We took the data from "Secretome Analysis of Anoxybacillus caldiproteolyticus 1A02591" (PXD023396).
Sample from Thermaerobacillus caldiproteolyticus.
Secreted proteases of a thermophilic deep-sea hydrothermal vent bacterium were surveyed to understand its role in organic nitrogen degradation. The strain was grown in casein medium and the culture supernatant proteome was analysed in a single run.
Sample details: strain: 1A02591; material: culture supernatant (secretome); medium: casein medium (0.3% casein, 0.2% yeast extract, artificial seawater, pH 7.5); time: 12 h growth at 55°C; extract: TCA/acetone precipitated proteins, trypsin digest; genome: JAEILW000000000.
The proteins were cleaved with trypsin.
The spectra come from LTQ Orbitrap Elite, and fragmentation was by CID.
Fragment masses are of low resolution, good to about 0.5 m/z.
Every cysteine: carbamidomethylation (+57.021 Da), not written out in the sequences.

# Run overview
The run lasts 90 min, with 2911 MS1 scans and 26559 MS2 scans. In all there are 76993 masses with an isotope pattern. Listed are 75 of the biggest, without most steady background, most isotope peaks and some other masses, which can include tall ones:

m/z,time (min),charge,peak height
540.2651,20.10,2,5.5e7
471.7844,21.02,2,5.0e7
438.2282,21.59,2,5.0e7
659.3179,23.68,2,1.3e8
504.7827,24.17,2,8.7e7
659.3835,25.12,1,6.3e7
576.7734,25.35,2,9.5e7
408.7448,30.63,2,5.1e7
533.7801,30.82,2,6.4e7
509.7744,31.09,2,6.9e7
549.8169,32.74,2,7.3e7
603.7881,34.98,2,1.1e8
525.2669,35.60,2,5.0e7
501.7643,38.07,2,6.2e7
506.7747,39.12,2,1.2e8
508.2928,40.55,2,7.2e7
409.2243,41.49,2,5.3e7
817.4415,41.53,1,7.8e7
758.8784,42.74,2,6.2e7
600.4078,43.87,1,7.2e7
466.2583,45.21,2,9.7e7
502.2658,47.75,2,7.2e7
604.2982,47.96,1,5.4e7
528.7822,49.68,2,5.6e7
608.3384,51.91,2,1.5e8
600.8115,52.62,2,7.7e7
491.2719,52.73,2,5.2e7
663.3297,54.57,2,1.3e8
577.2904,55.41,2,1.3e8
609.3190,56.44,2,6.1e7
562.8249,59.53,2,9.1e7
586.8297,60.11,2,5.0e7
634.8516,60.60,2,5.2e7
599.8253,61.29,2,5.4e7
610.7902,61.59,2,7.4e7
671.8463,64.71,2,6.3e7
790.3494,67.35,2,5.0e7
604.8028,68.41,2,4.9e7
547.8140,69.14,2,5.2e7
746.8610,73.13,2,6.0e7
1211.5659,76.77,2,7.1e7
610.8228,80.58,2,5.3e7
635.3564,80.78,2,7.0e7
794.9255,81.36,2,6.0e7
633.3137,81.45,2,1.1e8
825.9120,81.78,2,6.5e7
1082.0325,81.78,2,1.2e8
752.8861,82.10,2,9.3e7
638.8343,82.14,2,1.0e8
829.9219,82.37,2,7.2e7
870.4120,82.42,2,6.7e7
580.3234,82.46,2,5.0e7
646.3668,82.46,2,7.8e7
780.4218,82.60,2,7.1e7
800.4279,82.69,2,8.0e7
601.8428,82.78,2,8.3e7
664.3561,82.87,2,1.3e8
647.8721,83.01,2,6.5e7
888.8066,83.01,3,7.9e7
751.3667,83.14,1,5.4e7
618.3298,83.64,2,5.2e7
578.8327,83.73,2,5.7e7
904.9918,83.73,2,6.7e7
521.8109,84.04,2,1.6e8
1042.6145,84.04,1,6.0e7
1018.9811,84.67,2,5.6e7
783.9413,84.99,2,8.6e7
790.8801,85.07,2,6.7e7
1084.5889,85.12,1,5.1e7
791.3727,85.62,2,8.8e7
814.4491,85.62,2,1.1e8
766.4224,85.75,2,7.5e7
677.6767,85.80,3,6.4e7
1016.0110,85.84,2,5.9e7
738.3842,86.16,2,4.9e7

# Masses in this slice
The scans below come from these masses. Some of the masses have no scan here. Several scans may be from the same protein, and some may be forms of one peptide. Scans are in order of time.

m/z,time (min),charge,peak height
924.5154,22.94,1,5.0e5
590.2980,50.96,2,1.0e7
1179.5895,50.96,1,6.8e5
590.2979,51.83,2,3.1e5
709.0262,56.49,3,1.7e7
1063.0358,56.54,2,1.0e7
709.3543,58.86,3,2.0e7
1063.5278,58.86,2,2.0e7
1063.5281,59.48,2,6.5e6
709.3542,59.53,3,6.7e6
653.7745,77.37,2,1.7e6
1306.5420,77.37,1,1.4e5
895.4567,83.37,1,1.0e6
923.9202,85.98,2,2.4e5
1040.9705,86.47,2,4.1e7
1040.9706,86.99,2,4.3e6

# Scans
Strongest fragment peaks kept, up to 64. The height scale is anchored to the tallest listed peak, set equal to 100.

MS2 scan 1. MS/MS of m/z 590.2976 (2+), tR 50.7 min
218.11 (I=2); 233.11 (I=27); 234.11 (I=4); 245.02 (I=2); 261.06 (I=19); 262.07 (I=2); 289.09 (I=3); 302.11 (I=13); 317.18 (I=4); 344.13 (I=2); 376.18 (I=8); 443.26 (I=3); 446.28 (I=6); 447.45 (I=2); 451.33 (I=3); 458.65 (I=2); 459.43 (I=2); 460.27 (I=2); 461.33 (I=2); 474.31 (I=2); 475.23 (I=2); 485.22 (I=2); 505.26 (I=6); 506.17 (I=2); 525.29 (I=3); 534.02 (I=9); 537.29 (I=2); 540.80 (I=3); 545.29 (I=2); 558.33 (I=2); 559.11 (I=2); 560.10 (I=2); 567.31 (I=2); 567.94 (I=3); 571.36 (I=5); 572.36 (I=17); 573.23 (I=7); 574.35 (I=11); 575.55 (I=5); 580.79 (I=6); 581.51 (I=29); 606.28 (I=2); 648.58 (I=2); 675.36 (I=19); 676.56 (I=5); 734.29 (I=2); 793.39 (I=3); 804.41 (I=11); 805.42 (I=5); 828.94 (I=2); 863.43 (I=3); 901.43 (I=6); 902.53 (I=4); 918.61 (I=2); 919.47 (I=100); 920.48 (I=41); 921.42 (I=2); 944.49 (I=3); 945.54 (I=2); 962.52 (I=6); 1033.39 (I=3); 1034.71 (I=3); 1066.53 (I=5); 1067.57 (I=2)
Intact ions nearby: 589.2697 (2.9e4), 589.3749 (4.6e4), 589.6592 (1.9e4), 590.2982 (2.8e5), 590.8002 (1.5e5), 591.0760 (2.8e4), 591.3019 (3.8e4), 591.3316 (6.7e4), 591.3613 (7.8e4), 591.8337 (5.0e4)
Putative peptide: LFDETQEVAK
ID confidence: confident
Alternatives: nothing close
Annotation:
y(2) 218.11
a(2) 233.11
b(2) 261.06
y(3) 317.18
b(3) 376.18
y(4) 446.28
y(4) isotope 447.45
b(4) 505.26
b(4) isotope 506.17
y(9) 2+ 534.02
y(5) 574.35
parent-H2O 2+ 581.51
b(5) 606.28
y(6) 675.36
y(6) isotope 676.56
b(6) 734.29
y(7) 804.41
y(7) isotope 805.42
b(7) 863.43
y(8)-H2O 901.43
y(8)-H2O isotope 902.53
y(8) 919.47
y(8) isotope 920.48
b(8)-H2O 944.49
b(8) 962.52
b(9) 1033.39
y(9) 1066.53
y(9) isotope 1067.57

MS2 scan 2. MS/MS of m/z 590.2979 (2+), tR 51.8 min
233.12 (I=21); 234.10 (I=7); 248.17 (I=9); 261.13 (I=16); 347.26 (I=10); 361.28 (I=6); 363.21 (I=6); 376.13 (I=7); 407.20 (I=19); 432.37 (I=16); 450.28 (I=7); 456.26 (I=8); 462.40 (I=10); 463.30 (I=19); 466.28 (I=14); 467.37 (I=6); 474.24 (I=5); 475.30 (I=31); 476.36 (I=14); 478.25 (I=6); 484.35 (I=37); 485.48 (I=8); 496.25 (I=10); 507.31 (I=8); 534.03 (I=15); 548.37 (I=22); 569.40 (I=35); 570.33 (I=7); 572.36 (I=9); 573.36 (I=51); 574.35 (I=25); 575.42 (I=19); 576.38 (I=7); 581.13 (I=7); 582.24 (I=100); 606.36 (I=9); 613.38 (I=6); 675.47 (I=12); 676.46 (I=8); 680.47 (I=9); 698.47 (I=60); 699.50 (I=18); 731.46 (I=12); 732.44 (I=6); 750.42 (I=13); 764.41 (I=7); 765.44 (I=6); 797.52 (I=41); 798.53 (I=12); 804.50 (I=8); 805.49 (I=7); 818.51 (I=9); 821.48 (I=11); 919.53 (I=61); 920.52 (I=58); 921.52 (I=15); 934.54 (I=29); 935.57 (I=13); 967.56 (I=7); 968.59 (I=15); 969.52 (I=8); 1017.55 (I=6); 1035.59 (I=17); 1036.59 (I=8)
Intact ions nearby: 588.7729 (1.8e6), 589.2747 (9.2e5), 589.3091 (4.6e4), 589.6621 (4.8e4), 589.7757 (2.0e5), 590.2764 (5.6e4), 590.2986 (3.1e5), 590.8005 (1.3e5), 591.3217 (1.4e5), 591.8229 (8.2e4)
Same precursor as scan 1. The peaks in common include scan 1's b(2), b(3), b(5), y(6), y(7), y(8) and y(9) 2+.
Putative peptide: LFDETQEVAK
ID confidence: confident
Alternatives: nothing close
Annotation:
a(2) 233.12
b(2) 261.13
b(3) 376.13
y(9) 2+ 534.03
parent-NH3 2+ 582.24
b(5) 606.36
y(6) 675.47
y(7) 804.50
y(8) 919.53

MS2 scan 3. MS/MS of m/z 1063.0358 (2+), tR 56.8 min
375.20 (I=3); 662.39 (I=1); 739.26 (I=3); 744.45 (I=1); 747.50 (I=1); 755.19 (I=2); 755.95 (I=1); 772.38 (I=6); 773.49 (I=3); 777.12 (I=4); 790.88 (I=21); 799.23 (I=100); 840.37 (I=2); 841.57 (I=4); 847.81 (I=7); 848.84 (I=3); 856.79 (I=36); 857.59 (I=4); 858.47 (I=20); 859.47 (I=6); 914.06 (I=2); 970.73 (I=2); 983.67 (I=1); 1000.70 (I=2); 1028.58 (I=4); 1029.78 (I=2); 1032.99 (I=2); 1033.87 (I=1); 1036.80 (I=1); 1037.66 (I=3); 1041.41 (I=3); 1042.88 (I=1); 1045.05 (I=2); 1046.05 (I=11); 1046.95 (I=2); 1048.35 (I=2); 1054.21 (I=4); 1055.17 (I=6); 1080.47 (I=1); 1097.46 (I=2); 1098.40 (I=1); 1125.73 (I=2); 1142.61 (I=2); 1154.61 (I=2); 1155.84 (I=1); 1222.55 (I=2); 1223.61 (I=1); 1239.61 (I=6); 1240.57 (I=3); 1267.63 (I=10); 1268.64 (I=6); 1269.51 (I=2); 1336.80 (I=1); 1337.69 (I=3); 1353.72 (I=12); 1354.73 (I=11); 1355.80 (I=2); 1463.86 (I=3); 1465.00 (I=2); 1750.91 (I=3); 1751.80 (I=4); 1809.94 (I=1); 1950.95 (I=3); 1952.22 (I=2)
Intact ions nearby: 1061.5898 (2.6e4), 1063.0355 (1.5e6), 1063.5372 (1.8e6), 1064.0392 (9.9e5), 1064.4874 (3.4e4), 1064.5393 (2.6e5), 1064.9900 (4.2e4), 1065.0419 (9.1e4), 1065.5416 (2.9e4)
Putative peptide: GQLDDSRPNNGIPVTGESIR
ID confidence: confident
Alternatives: nothing close
Annotation:
y(3) 375.20
y(6) 662.39
b(7) 772.38
b(7) isotope 773.49
y(15) 2+ 799.23
y(16) 2+ 856.79
y(8) 858.47
y(8) isotope 859.47
y(17) 2+ 914.06
y(18) 2+ 970.73
y(10) 1028.58
y(10) isotope 1029.78
parent-H2O 2+ 1054.21
b(10)-NH3 1080.47
b(10) 1097.46
b(10) isotope 1098.40
b(11) 1154.61
b(12) 1267.63
b(12) isotope 1268.64
y(13) 1353.72
y(13) isotope 1354.73
b(14) 1463.86
b(14) isotope 1465.00
b(17) 1750.91
b(17) isotope 1751.80
b(19) 1950.95

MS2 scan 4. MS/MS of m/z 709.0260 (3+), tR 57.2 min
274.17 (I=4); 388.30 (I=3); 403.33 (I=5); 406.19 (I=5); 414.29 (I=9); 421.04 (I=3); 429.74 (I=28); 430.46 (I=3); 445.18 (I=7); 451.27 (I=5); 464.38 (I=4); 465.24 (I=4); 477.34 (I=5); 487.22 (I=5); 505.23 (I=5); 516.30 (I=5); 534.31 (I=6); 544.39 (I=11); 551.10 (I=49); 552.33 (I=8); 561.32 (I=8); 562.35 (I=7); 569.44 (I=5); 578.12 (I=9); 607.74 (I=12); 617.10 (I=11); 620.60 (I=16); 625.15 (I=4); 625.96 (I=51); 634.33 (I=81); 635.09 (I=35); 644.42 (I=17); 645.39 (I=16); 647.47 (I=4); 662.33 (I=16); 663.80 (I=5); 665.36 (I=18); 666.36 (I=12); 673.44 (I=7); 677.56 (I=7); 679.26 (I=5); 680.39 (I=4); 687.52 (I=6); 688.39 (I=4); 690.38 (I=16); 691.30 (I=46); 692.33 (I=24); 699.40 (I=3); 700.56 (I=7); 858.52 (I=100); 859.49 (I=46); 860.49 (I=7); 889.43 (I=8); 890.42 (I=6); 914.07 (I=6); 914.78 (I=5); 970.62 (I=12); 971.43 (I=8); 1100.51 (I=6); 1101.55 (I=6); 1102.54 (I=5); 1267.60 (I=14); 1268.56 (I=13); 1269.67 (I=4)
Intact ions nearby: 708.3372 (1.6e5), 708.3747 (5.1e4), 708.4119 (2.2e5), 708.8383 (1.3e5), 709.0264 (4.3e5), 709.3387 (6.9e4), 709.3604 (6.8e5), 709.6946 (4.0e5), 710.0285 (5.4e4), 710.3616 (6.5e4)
Same neutral mass as scan 3, in a different charge state and at about the same time. The peaks in common include scan 3's b(12), y(6), y(8), y(17) 2+ and y(18) 2+.
Putative peptide: GQLDDSRPNNGIPVTGESIR
ID confidence: probable
Alternatives: nothing close
Annotation:
b(4) 414.29
y(8) 2+ 429.74
y(4)-NH3 487.22
y(5)-NH3 544.39
y(5) 561.32
b(11) 2+ 578.12
b(12) 2+ 634.33
y(6)-H2O 644.42
y(6) 662.33
y(13) 2+ 677.56
y(19) 3+ 690.38
y(8) 858.52
y(8) isotope 859.49
y(17) 2+ 914.07
y(18) 2+ 970.62
b(12) 1267.60
b(12) isotope 1268.56

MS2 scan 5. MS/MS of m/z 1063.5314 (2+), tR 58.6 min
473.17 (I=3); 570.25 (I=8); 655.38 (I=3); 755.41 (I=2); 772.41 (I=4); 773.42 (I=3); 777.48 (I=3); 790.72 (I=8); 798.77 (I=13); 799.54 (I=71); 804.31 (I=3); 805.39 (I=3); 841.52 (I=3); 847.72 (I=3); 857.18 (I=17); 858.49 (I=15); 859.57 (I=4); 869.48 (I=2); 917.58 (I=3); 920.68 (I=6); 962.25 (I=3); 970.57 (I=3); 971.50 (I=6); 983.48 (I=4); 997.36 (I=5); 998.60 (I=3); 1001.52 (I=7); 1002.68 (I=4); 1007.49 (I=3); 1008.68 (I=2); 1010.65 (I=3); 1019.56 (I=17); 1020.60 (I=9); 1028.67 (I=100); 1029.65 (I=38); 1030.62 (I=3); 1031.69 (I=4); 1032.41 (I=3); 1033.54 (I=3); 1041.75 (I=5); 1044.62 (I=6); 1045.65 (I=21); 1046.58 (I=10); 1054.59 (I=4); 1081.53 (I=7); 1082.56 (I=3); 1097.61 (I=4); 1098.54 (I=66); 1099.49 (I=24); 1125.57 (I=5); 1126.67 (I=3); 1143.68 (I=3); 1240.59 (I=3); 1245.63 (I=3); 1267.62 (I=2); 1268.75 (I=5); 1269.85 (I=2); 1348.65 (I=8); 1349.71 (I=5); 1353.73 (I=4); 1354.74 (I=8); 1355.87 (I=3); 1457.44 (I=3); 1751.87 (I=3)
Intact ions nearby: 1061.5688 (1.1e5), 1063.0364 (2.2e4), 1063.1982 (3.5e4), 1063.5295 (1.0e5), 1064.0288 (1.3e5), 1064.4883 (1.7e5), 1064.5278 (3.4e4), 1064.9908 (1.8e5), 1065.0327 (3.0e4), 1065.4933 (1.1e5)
Compared with scan 3, this peptide measures about 0.99 Da heavier. Recurring here: scan 3's b(7), y(8), y(10), y(15) 2+ and y(16) 2+.
Putative peptide: GQLDDSRPNN(+0.98)GIPVTGESIR
ID confidence: confident
Alternatives: nothing close
Annotation:
b(7)-NH3 755.41
b(7) 772.41
y(15)-H2O 2+ 790.72
y(15) 2+ 799.54
y(16) 2+ 857.18
y(8) 858.49
y(8) isotope 859.57
b(8) 869.48
y(9) 971.50
b(9) 983.48
y(10)-H2O 1010.65
y(10) 1028.67
y(10) isotope 1029.65
parent-H2O 2+ 1054.59
b(10)-NH3 1081.53
b(10)-NH3 isotope 1082.56
b(10) 1098.54
b(10) isotope 1099.49
y(11)-H2O 1125.57
y(11) 1143.68
b(12) 1268.75
b(12) isotope 1269.85
b(13)-NH3 1348.65
b(13)-NH3 isotope 1349.71
y(13) 1354.74
y(13) isotope 1355.87
b(17) 1751.87

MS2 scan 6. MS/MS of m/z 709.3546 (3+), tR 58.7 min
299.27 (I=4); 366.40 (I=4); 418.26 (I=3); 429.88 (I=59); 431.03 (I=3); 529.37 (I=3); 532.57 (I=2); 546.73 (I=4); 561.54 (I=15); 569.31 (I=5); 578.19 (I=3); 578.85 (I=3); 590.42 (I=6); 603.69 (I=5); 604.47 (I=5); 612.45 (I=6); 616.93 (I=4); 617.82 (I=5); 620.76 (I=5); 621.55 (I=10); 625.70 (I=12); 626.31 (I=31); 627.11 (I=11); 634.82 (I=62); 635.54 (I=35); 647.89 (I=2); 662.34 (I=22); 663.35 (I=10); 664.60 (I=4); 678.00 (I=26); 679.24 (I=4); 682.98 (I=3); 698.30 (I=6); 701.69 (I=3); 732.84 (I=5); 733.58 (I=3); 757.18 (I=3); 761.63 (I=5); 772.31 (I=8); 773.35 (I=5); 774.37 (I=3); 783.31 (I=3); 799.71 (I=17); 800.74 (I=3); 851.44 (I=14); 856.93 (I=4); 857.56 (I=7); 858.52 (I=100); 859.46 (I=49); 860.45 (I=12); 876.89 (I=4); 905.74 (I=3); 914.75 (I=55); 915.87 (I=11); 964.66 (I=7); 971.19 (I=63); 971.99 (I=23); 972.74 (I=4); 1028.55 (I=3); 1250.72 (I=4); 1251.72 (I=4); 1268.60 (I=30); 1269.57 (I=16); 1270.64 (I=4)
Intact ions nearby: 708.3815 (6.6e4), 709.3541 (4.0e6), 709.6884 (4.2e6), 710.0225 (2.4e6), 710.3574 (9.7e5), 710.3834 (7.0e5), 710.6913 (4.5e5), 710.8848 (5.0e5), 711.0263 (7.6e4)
Same neutral mass as scan 5, at another charge and at about the same time. Shared peaks include that scan's b(7), b(12), y(8), y(10), y(15) 2+ and y(16) 2+.
Putative peptide: GQLDDSRPNN(+0.98)GIPVTGESIR
ID confidence: likely
Alternatives: GQLDDSRPN(+0.98)NGIPVTGESIR (unlikely)
The site of the modification is ambiguous.
Annotation for the leading candidate:
b(3) 299.27
y(8) 2+ 429.88
b(5) 529.37
y(5) 561.54
b(11) 2+ 578.19
b(12)-H2O 2+ 625.70
b(12) 2+ 634.82
y(6) 662.34
y(6) isotope 663.35
y(13) 2+ 678.00
b(14) 2+ 732.84
b(7) 772.31
b(7) isotope 773.35
b(15) 2+ 783.31
y(15) 2+ 799.71
b(8)-H2O 851.44
y(16) 2+ 856.93
y(8) 858.52
y(8) isotope 859.46
y(17) 2+ 914.75
y(18) 2+ 971.19
y(10) 1028.55
b(12) 1268.60
b(12) isotope 1269.57

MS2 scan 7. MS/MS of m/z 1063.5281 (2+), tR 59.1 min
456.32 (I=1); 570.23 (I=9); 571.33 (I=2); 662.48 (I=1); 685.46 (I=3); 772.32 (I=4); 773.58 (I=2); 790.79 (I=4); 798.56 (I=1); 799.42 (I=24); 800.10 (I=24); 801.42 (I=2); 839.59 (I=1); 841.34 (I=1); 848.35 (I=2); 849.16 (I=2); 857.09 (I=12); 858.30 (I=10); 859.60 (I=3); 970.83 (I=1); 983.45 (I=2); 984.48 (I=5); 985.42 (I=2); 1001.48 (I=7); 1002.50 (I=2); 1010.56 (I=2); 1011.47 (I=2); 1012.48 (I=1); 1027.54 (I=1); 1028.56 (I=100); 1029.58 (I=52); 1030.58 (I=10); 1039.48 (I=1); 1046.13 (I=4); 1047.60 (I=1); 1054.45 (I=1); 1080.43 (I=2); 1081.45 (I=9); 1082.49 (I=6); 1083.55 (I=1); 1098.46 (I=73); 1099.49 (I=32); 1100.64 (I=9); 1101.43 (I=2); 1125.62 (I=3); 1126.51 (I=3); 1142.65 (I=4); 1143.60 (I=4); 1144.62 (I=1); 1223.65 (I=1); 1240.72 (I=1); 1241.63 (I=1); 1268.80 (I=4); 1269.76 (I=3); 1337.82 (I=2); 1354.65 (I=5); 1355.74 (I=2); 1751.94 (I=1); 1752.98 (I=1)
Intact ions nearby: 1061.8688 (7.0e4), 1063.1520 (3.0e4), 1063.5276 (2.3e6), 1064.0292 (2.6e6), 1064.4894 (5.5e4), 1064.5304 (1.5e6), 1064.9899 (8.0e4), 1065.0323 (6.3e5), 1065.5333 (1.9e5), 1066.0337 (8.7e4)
The same precursor as scan 5. Shared peaks include that scan's b(7), b(9), b(10), y(10), y(13), y(15) 2+ and y(16) 2+.
Putative peptide: GQLDDSRPNN(+0.98)GIPVTGESIR
ID confidence: probable
Alternatives: nothing close
Annotation:
b(7) 772.32
y(15) 2+ 799.42
y(16) 2+ 857.09
b(9) 983.45
y(10)-H2O 1010.56
y(10) 1028.56
y(10) isotope 1029.58
b(10)-H2O 1080.43
b(10)-NH3 1081.45
b(10)-NH3 isotope 1082.49
b(10) 1098.46
b(10) isotope 1099.49
y(11)-H2O 1125.62
y(11)-NH3 1126.51
y(13) 1354.65
y(13) isotope 1355.74

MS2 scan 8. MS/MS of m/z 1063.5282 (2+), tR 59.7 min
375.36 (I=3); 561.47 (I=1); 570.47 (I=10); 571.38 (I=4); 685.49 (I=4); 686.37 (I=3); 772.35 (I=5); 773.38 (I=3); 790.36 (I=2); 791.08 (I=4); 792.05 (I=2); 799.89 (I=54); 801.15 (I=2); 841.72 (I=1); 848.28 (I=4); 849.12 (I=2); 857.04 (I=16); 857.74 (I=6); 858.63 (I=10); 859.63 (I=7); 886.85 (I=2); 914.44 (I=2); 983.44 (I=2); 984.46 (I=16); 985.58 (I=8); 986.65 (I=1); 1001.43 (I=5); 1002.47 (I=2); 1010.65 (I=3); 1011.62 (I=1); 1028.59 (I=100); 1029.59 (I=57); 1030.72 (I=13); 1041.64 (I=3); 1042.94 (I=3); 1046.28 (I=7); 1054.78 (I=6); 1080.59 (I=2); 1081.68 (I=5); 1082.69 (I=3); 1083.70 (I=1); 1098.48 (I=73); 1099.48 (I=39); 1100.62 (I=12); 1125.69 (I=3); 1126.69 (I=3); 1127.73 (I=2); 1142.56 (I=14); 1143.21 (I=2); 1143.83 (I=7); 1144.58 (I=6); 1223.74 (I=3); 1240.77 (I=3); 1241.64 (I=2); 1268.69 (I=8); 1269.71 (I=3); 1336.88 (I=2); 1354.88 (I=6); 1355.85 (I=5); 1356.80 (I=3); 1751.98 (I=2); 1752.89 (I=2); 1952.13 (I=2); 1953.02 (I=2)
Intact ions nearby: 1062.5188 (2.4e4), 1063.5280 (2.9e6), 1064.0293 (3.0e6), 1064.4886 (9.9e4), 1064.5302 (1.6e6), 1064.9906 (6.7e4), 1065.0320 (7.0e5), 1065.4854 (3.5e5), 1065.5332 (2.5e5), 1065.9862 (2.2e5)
The same precursor as scan 7. Shared peaks include that scan's b(7), b(10), y(10), y(13), y(15) 2+ and y(16) 2+.
Putative peptide: GQLDDSRPNN(+0.98)GIPVTGESIR
ID confidence: probable
Alternatives: nothing close
Annotation:
y(3) 375.36
y(5) 561.47
b(7) 772.35
b(7) isotope 773.38
y(15) 2+ 799.89
y(16) 2+ 857.04
y(8) 858.63
y(8) isotope 859.63
y(10)-H2O 1010.65
y(10) 1028.59
y(10) isotope 1029.59
parent-H2O 2+ 1054.78
b(10)-H2O 1080.59
b(10)-NH3 1081.68
b(10)-NH3 isotope 1082.69
b(10) 1098.48
b(10) isotope 1099.48
y(11)-H2O 1125.69
y(11)-NH3 1126.69
y(11)-NH3 isotope 1127.73
y(11) 1143.83
b(12) 1268.69
b(12) isotope 1269.71
y(13) 1354.88
y(13) isotope 1355.85
b(17) 1751.98
b(17) isotope 1752.89
b(19) 1952.13
b(19) isotope 1953.02

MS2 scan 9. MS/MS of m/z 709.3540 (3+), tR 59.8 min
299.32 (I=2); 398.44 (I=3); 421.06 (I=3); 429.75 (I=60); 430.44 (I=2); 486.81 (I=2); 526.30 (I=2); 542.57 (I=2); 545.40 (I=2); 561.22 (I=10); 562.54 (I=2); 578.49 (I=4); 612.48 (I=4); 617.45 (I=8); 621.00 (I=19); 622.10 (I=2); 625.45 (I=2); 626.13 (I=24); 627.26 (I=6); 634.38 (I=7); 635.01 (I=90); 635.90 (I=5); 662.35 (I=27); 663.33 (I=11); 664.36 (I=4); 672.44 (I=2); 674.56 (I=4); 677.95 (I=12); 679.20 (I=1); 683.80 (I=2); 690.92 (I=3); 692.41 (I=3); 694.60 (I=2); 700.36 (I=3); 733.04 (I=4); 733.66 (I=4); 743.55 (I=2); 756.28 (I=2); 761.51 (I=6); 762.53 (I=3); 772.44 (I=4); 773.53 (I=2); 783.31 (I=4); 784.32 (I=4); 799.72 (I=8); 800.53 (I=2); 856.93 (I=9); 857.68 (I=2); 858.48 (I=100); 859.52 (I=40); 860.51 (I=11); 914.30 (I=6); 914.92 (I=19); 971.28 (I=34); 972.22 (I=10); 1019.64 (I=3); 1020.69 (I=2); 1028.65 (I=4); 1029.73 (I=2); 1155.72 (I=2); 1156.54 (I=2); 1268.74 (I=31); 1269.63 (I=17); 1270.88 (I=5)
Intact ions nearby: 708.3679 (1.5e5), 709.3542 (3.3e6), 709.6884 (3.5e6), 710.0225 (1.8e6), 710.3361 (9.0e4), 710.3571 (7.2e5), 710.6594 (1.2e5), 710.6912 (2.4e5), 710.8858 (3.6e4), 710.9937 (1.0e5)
The same neutral mass as scan 7, at another charge. Shared peaks include that scan's b(7), y(10), y(15) 2+ and y(16) 2+.
Putative peptide: GQLDDSRPNN(+0.98)GIPVTGESIR
ID confidence: likely
Alternatives: GQLDDSRPN(+0.98)NGIPVTGESIR (unlikely)
The site of the modification is ambiguous.
Annotation for the leading candidate:
y(8) 2+ 429.75
y(5) 561.22
b(11) 2+ 578.49
b(12) 2+ 635.01
y(6) 662.35
y(6) isotope 663.33
y(13) 2+ 677.95
b(14) 2+ 733.04
y(7) 761.51
y(7) isotope 762.53
b(7) 772.44
b(7) isotope 773.53
b(15) 2+ 783.31
y(15) 2+ 799.72
y(16) 2+ 856.93
y(8) 858.48
y(8) isotope 859.52
y(17) 2+ 914.92
y(18) 2+ 971.28
y(10) 1028.65
y(10) isotope 1029.73
b(12) 1268.74
b(12) isotope 1269.63

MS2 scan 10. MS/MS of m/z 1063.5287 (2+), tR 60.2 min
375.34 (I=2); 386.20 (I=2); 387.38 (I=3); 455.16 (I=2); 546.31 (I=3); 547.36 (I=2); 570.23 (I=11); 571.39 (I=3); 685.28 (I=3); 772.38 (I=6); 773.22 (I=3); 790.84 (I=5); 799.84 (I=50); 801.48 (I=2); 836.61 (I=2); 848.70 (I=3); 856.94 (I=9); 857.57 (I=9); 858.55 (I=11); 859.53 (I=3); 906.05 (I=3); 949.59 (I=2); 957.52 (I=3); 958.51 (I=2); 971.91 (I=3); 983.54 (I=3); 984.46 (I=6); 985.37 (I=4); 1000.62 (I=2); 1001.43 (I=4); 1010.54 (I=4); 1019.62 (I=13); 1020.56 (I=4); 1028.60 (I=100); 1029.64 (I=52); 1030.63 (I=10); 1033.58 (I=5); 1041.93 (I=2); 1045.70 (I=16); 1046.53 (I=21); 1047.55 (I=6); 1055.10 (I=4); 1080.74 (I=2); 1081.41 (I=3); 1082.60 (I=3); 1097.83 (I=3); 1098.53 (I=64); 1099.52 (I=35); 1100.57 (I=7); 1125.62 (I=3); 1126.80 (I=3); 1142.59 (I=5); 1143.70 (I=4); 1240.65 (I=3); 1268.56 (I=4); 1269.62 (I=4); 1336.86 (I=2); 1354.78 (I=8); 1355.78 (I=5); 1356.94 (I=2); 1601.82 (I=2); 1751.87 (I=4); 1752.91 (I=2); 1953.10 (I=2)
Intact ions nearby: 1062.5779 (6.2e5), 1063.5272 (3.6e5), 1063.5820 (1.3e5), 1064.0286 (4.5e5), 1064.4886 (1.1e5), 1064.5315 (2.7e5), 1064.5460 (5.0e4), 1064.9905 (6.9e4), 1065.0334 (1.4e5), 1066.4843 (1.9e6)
Same precursor as scan 8. Recurring here: scan 8's b(12), b(17), y(3), y(8), y(10), y(13), y(15) 2+ and y(16) 2+.
Putative peptide: GQLDDSRPNN(+0.98)GIPVTGESIR
ID confidence: probable
Alternatives: nothing close
Annotation:
y(3) 375.34
a(4) 386.20
b(7) 772.38
b(7) isotope 773.22
y(15) 2+ 799.84
y(16) 2+ 856.94
y(8) 858.55
y(8) isotope 859.53
b(9) 983.54
y(10)-H2O 1010.54
y(10) 1028.60
y(10) isotope 1029.64
b(10)-NH3 1081.41
b(10)-NH3 isotope 1082.60
b(10) 1098.53
b(10) isotope 1099.52
y(11)-H2O 1125.62
y(11)-H2O isotope 1126.80
b(12) 1268.56
y(13)-H2O 1336.86
y(13) 1354.78
y(13) isotope 1355.78
b(17) 1751.87
b(17) isotope 1752.91

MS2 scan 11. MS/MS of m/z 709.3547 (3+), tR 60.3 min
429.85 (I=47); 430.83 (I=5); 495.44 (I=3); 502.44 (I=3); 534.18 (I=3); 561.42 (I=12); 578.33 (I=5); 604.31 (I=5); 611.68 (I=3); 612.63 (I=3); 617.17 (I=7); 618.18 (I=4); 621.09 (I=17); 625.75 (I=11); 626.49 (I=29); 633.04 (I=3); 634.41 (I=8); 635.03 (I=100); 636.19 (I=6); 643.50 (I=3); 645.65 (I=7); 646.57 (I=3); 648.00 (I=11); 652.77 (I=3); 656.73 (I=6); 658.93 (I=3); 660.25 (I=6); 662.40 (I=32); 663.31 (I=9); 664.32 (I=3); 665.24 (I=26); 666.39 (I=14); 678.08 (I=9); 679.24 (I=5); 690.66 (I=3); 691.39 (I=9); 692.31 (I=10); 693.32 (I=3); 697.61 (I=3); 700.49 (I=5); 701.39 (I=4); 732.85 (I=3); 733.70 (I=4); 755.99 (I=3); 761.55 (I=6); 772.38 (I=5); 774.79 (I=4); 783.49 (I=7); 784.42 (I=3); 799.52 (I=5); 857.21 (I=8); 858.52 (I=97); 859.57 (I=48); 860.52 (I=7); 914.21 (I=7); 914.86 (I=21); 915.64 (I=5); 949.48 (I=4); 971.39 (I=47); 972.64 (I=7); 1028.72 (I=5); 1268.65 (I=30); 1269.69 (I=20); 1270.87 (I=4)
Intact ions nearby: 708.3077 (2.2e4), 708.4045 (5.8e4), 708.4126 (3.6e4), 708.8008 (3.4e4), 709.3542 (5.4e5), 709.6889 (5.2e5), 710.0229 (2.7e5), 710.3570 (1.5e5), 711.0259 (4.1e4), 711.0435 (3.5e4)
Same neutral mass as scan 8, in a different charge state. Recurring here: scan 8's b(7), b(12), y(5), y(8), y(10), y(15) 2+ and y(16) 2+.
Putative peptide: GQLDDSRPNN(+0.98)GIPVTGESIR
ID confidence: probable
Alternatives: GQLDDSRPN(+0.98)NGIPVTGESIR (unlikely)
The site of the modification is ambiguous.
Annotation for the leading candidate:
y(8) 2+ 429.85
y(5) 561.42
b(11) 2+ 578.33
b(12)-H2O 2+ 625.75
b(12) 2+ 635.03
y(18) 3+ 648.00
y(6) 662.40
y(6) isotope 663.31
y(13) 2+ 678.08
b(14) 2+ 732.85
y(14) 2+ 755.99
y(7) 761.55
b(7) 772.38
b(15) 2+ 783.49
y(15) 2+ 799.52
y(16) 2+ 857.21
y(8) 858.52
y(8) isotope 859.57
y(17) 2+ 914.86
y(18) 2+ 971.39
y(10) 1028.72
b(12) 1268.65
b(12) isotope 1269.69

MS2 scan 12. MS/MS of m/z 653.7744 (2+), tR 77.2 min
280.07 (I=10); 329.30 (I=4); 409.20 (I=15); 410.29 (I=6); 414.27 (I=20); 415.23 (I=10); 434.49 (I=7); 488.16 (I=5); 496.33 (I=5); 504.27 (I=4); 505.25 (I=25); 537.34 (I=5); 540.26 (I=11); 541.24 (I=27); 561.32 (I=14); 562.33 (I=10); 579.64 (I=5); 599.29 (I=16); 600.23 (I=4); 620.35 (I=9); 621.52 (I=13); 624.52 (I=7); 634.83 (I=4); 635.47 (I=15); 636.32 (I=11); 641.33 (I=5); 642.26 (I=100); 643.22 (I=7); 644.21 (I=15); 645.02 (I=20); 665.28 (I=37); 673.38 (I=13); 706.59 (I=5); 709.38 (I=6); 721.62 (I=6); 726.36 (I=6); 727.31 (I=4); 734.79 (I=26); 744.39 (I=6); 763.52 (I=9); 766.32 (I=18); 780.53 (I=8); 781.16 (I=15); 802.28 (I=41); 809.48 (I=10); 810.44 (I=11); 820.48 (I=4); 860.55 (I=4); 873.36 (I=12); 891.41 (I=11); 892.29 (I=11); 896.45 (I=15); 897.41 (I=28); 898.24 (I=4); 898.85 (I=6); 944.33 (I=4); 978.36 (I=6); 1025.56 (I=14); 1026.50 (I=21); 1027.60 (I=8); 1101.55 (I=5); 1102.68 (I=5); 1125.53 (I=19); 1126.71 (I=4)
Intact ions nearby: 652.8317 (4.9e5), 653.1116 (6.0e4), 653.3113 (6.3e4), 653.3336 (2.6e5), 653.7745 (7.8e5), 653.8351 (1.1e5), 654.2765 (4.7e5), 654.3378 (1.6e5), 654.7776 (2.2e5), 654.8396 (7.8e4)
Putative peptide: AYQAACTPDFY
ID confidence: confident
Alternatives: nothing close
Annotation:
y(2) 329.30
b(5)-NH3 488.16
b(5) 505.25
y(4) 541.24
y(5) 642.26
y(5) isotope 643.22
parent-H2O 2+ 645.02
b(6) 665.28
b(7) 766.32
y(6) 802.28
y(7) 873.36
y(8) 944.33
b(9) 978.36
b(10) 1125.53
b(10) isotope 1126.71

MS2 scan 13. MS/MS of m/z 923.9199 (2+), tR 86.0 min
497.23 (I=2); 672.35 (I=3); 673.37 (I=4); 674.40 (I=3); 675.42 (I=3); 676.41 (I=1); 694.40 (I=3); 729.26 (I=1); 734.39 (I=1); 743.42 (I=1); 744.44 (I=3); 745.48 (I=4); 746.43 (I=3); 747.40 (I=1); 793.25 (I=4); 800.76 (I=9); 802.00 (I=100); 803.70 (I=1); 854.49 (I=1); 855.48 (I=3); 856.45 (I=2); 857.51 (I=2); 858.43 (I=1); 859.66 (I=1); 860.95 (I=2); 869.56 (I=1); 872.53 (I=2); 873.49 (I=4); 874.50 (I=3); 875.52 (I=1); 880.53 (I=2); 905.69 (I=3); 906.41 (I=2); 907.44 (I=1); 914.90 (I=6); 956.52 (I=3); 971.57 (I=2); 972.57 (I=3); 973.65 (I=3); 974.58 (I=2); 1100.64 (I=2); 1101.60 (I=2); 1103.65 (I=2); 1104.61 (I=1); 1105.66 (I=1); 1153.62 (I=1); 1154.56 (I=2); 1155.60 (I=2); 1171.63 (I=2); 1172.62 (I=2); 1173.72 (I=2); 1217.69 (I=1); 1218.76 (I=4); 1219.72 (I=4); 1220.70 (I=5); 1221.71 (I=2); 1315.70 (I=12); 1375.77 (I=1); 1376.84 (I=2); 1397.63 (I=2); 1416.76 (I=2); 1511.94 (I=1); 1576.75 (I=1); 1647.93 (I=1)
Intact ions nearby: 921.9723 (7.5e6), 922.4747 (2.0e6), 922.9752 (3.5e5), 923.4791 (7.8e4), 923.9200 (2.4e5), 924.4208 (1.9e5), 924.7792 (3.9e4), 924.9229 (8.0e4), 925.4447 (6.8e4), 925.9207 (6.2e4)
Putative peptide: QAACTPDFYVFDGDLK
ID confidence: confident
Alternatives: nothing close
Annotation:
y(6) 694.40
b(7) 744.44
b(8)-H2O 873.49
parent-H2O 2+ 914.90
y(8) 956.52
y(9) 1103.65
y(9) isotope 1104.61
y(10) 1218.76
y(11) 1315.70
y(12) 1416.76

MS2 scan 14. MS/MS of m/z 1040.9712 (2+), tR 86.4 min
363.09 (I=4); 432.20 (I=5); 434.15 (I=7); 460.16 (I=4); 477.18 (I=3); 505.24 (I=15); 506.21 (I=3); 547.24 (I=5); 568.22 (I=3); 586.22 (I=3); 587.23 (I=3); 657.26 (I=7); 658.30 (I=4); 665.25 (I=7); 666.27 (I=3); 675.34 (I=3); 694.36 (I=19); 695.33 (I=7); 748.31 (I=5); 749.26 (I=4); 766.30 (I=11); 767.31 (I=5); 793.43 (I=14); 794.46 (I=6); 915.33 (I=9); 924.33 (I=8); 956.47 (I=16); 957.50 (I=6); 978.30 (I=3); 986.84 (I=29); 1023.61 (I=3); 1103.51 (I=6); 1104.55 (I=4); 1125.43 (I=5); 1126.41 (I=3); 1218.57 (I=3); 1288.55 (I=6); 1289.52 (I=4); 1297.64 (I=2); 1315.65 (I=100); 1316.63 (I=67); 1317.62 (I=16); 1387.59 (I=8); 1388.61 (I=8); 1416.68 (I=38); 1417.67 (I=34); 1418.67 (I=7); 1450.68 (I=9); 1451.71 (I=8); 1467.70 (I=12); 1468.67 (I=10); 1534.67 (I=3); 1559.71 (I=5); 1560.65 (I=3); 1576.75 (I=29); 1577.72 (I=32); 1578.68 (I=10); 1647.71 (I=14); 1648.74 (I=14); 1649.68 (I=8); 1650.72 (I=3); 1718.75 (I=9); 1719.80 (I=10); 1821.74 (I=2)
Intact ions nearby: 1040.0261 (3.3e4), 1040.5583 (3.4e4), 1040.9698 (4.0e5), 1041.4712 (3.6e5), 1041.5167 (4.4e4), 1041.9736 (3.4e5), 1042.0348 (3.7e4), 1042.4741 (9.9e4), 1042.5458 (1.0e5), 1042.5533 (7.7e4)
Compared with scan 13, the neutral mass is about 234.10 Da heavier. Shared peaks include scan 13's y(6), y(8), y(9), y(10), y(11) and y(12). Moved by the same mass: scan 13's b(7) to 978.30 (b(9) here).
Putative peptide: AYQAACTPDFYVFDGDLK
ID confidence: confident
Alternatives: nothing close
Annotation:
b(3) 363.09
y(4) 432.20
b(4) 434.15
a(5) 477.18
b(5) 505.24
b(5) isotope 506.21
y(5) 547.24
b(6) 665.25
b(6) isotope 666.27
y(6) 694.36
y(6) isotope 695.33
b(7)-H2O 748.31
b(7) 766.30
b(7) isotope 767.31
y(7) 793.43
y(7) isotope 794.46
y(16) 2+ 924.33
y(8) 956.47
y(8) isotope 957.50
b(9) 978.30
y(9) 1103.51
y(9) isotope 1104.55
b(10) 1125.43
b(10) isotope 1126.41
y(10) 1218.57
b(11) 1288.55
b(11) isotope 1289.52
y(11)-H2O 1297.64
y(11) 1315.65
y(11) isotope 1316.63
b(12) 1387.59
b(12) isotope 1388.61
y(12) 1416.68
y(12) isotope 1417.67
b(13) 1534.67
y(13)-NH3 1559.71
y(13)-NH3 isotope 1560.65
y(13) 1576.75
y(13) isotope 1577.72
y(14) 1647.71
y(14) isotope 1648.74
b(14) 1649.68
b(14) isotope 1650.72
y(15) 1718.75
y(15) isotope 1719.80
b(16) 1821.74

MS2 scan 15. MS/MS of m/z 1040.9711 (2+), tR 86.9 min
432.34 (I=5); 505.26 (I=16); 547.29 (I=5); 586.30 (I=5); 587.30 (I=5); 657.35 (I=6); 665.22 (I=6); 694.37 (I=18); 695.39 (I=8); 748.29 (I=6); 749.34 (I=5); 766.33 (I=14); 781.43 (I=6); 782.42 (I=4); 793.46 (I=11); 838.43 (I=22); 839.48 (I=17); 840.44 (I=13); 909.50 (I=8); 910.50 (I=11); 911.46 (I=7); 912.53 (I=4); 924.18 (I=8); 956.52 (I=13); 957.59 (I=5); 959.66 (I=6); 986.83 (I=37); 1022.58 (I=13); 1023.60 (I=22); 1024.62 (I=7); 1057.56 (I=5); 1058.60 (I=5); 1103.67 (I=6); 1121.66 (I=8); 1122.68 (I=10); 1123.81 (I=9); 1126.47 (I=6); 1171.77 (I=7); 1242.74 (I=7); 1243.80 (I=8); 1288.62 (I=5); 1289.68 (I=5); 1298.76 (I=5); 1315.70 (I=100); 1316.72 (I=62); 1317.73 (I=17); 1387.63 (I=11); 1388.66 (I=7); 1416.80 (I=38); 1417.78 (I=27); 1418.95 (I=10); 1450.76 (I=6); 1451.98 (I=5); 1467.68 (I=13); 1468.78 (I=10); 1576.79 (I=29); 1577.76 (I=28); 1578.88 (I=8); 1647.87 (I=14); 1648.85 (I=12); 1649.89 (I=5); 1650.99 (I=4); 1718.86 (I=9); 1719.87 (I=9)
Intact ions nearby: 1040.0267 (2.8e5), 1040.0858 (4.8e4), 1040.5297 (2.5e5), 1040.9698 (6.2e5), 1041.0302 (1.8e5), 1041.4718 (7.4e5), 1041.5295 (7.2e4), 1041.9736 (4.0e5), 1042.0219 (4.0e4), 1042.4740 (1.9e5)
Same precursor as scan 14. Shared peaks include that scan's y(8), y(9), y(11), y(12), y(13), y(14), y(15) and y(16) 2+.
Putative peptide: AYQAACTPDFYVFDGDLK
ID confidence: confident
Alternatives: nothing close
Annotation:
y(4) 432.34
b(5) 505.26
y(5) 547.29
b(6) 665.22
y(6) 694.37
y(6) isotope 695.39
b(7)-H2O 748.29
b(7) 766.33
y(7) 793.46
y(16) 2+ 924.18
y(8) 956.52
y(8) isotope 957.59
y(9) 1103.67
b(11) 1288.62
b(11) isotope 1289.68
y(11)-NH3 1298.76
y(11) 1315.70
y(11) isotope 1316.72
b(12) 1387.63
b(12) isotope 1388.66
y(12) 1416.80
y(12) isotope 1417.78
y(13) 1576.79
y(13) isotope 1577.76
y(14) 1647.87
y(14) isotope 1648.85
y(15) 1718.86
y(15) isotope 1719.87

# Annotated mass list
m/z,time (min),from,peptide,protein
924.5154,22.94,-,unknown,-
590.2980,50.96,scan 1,LFDETQEVAK,Peroxiredoxin (A0A7V9Z7E9)
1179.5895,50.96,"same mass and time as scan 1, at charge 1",LFDETQEVAK,Peroxiredoxin (A0A7V9Z7E9)
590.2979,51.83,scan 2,LFDETQEVAK,Peroxiredoxin (A0A7V9Z7E9)
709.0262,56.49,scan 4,GQLDDSRPNNGIPVTGESIR,Peroxiredoxin (A0A7V9Z7E9)
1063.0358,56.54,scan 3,GQLDDSRPNNGIPVTGESIR,Peroxiredoxin (A0A7V9Z7E9)
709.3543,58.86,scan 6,GQLDDSRPNN(+0.98)GIPVTGESIR (site uncertain),Peroxiredoxin (A0A7V9Z7E9)
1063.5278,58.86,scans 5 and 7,GQLDDSRPNN(+0.98)GIPVTGESIR,Peroxiredoxin (A0A7V9Z7E9)
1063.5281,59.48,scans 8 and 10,GQLDDSRPNN(+0.98)GIPVTGESIR,Peroxiredoxin (A0A7V9Z7E9)
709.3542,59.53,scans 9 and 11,GQLDDSRPNN(+0.98)GIPVTGESIR (site uncertain),Peroxiredoxin (A0A7V9Z7E9)
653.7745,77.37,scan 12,AYQAACTPDFY,Peroxiredoxin (A0A7V9Z7E9)
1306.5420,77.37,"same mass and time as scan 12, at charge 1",AYQAACTPDFY,Peroxiredoxin (A0A7V9Z7E9)
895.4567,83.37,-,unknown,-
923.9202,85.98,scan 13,QAACTPDFYVFDGDLK,Peroxiredoxin (A0A7V9Z7E9)
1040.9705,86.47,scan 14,AYQAACTPDFYVFDGDLK,Peroxiredoxin (A0A7V9Z7E9)
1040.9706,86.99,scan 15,AYQAACTPDFYVFDGDLK,Peroxiredoxin (A0A7V9Z7E9)

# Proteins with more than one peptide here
- Scans 1, 2, 3, 4, 5, 6, 7, 8, 9, 10, 11, 12, 13, 14 and 15: 5 peptides of Peroxiredoxin (HNR31_002113, A0A7V9Z7E9, Thermaerobacillus caldiproteolyticus). These scans cover residues 106-133 and 138-157 of its 186 residues.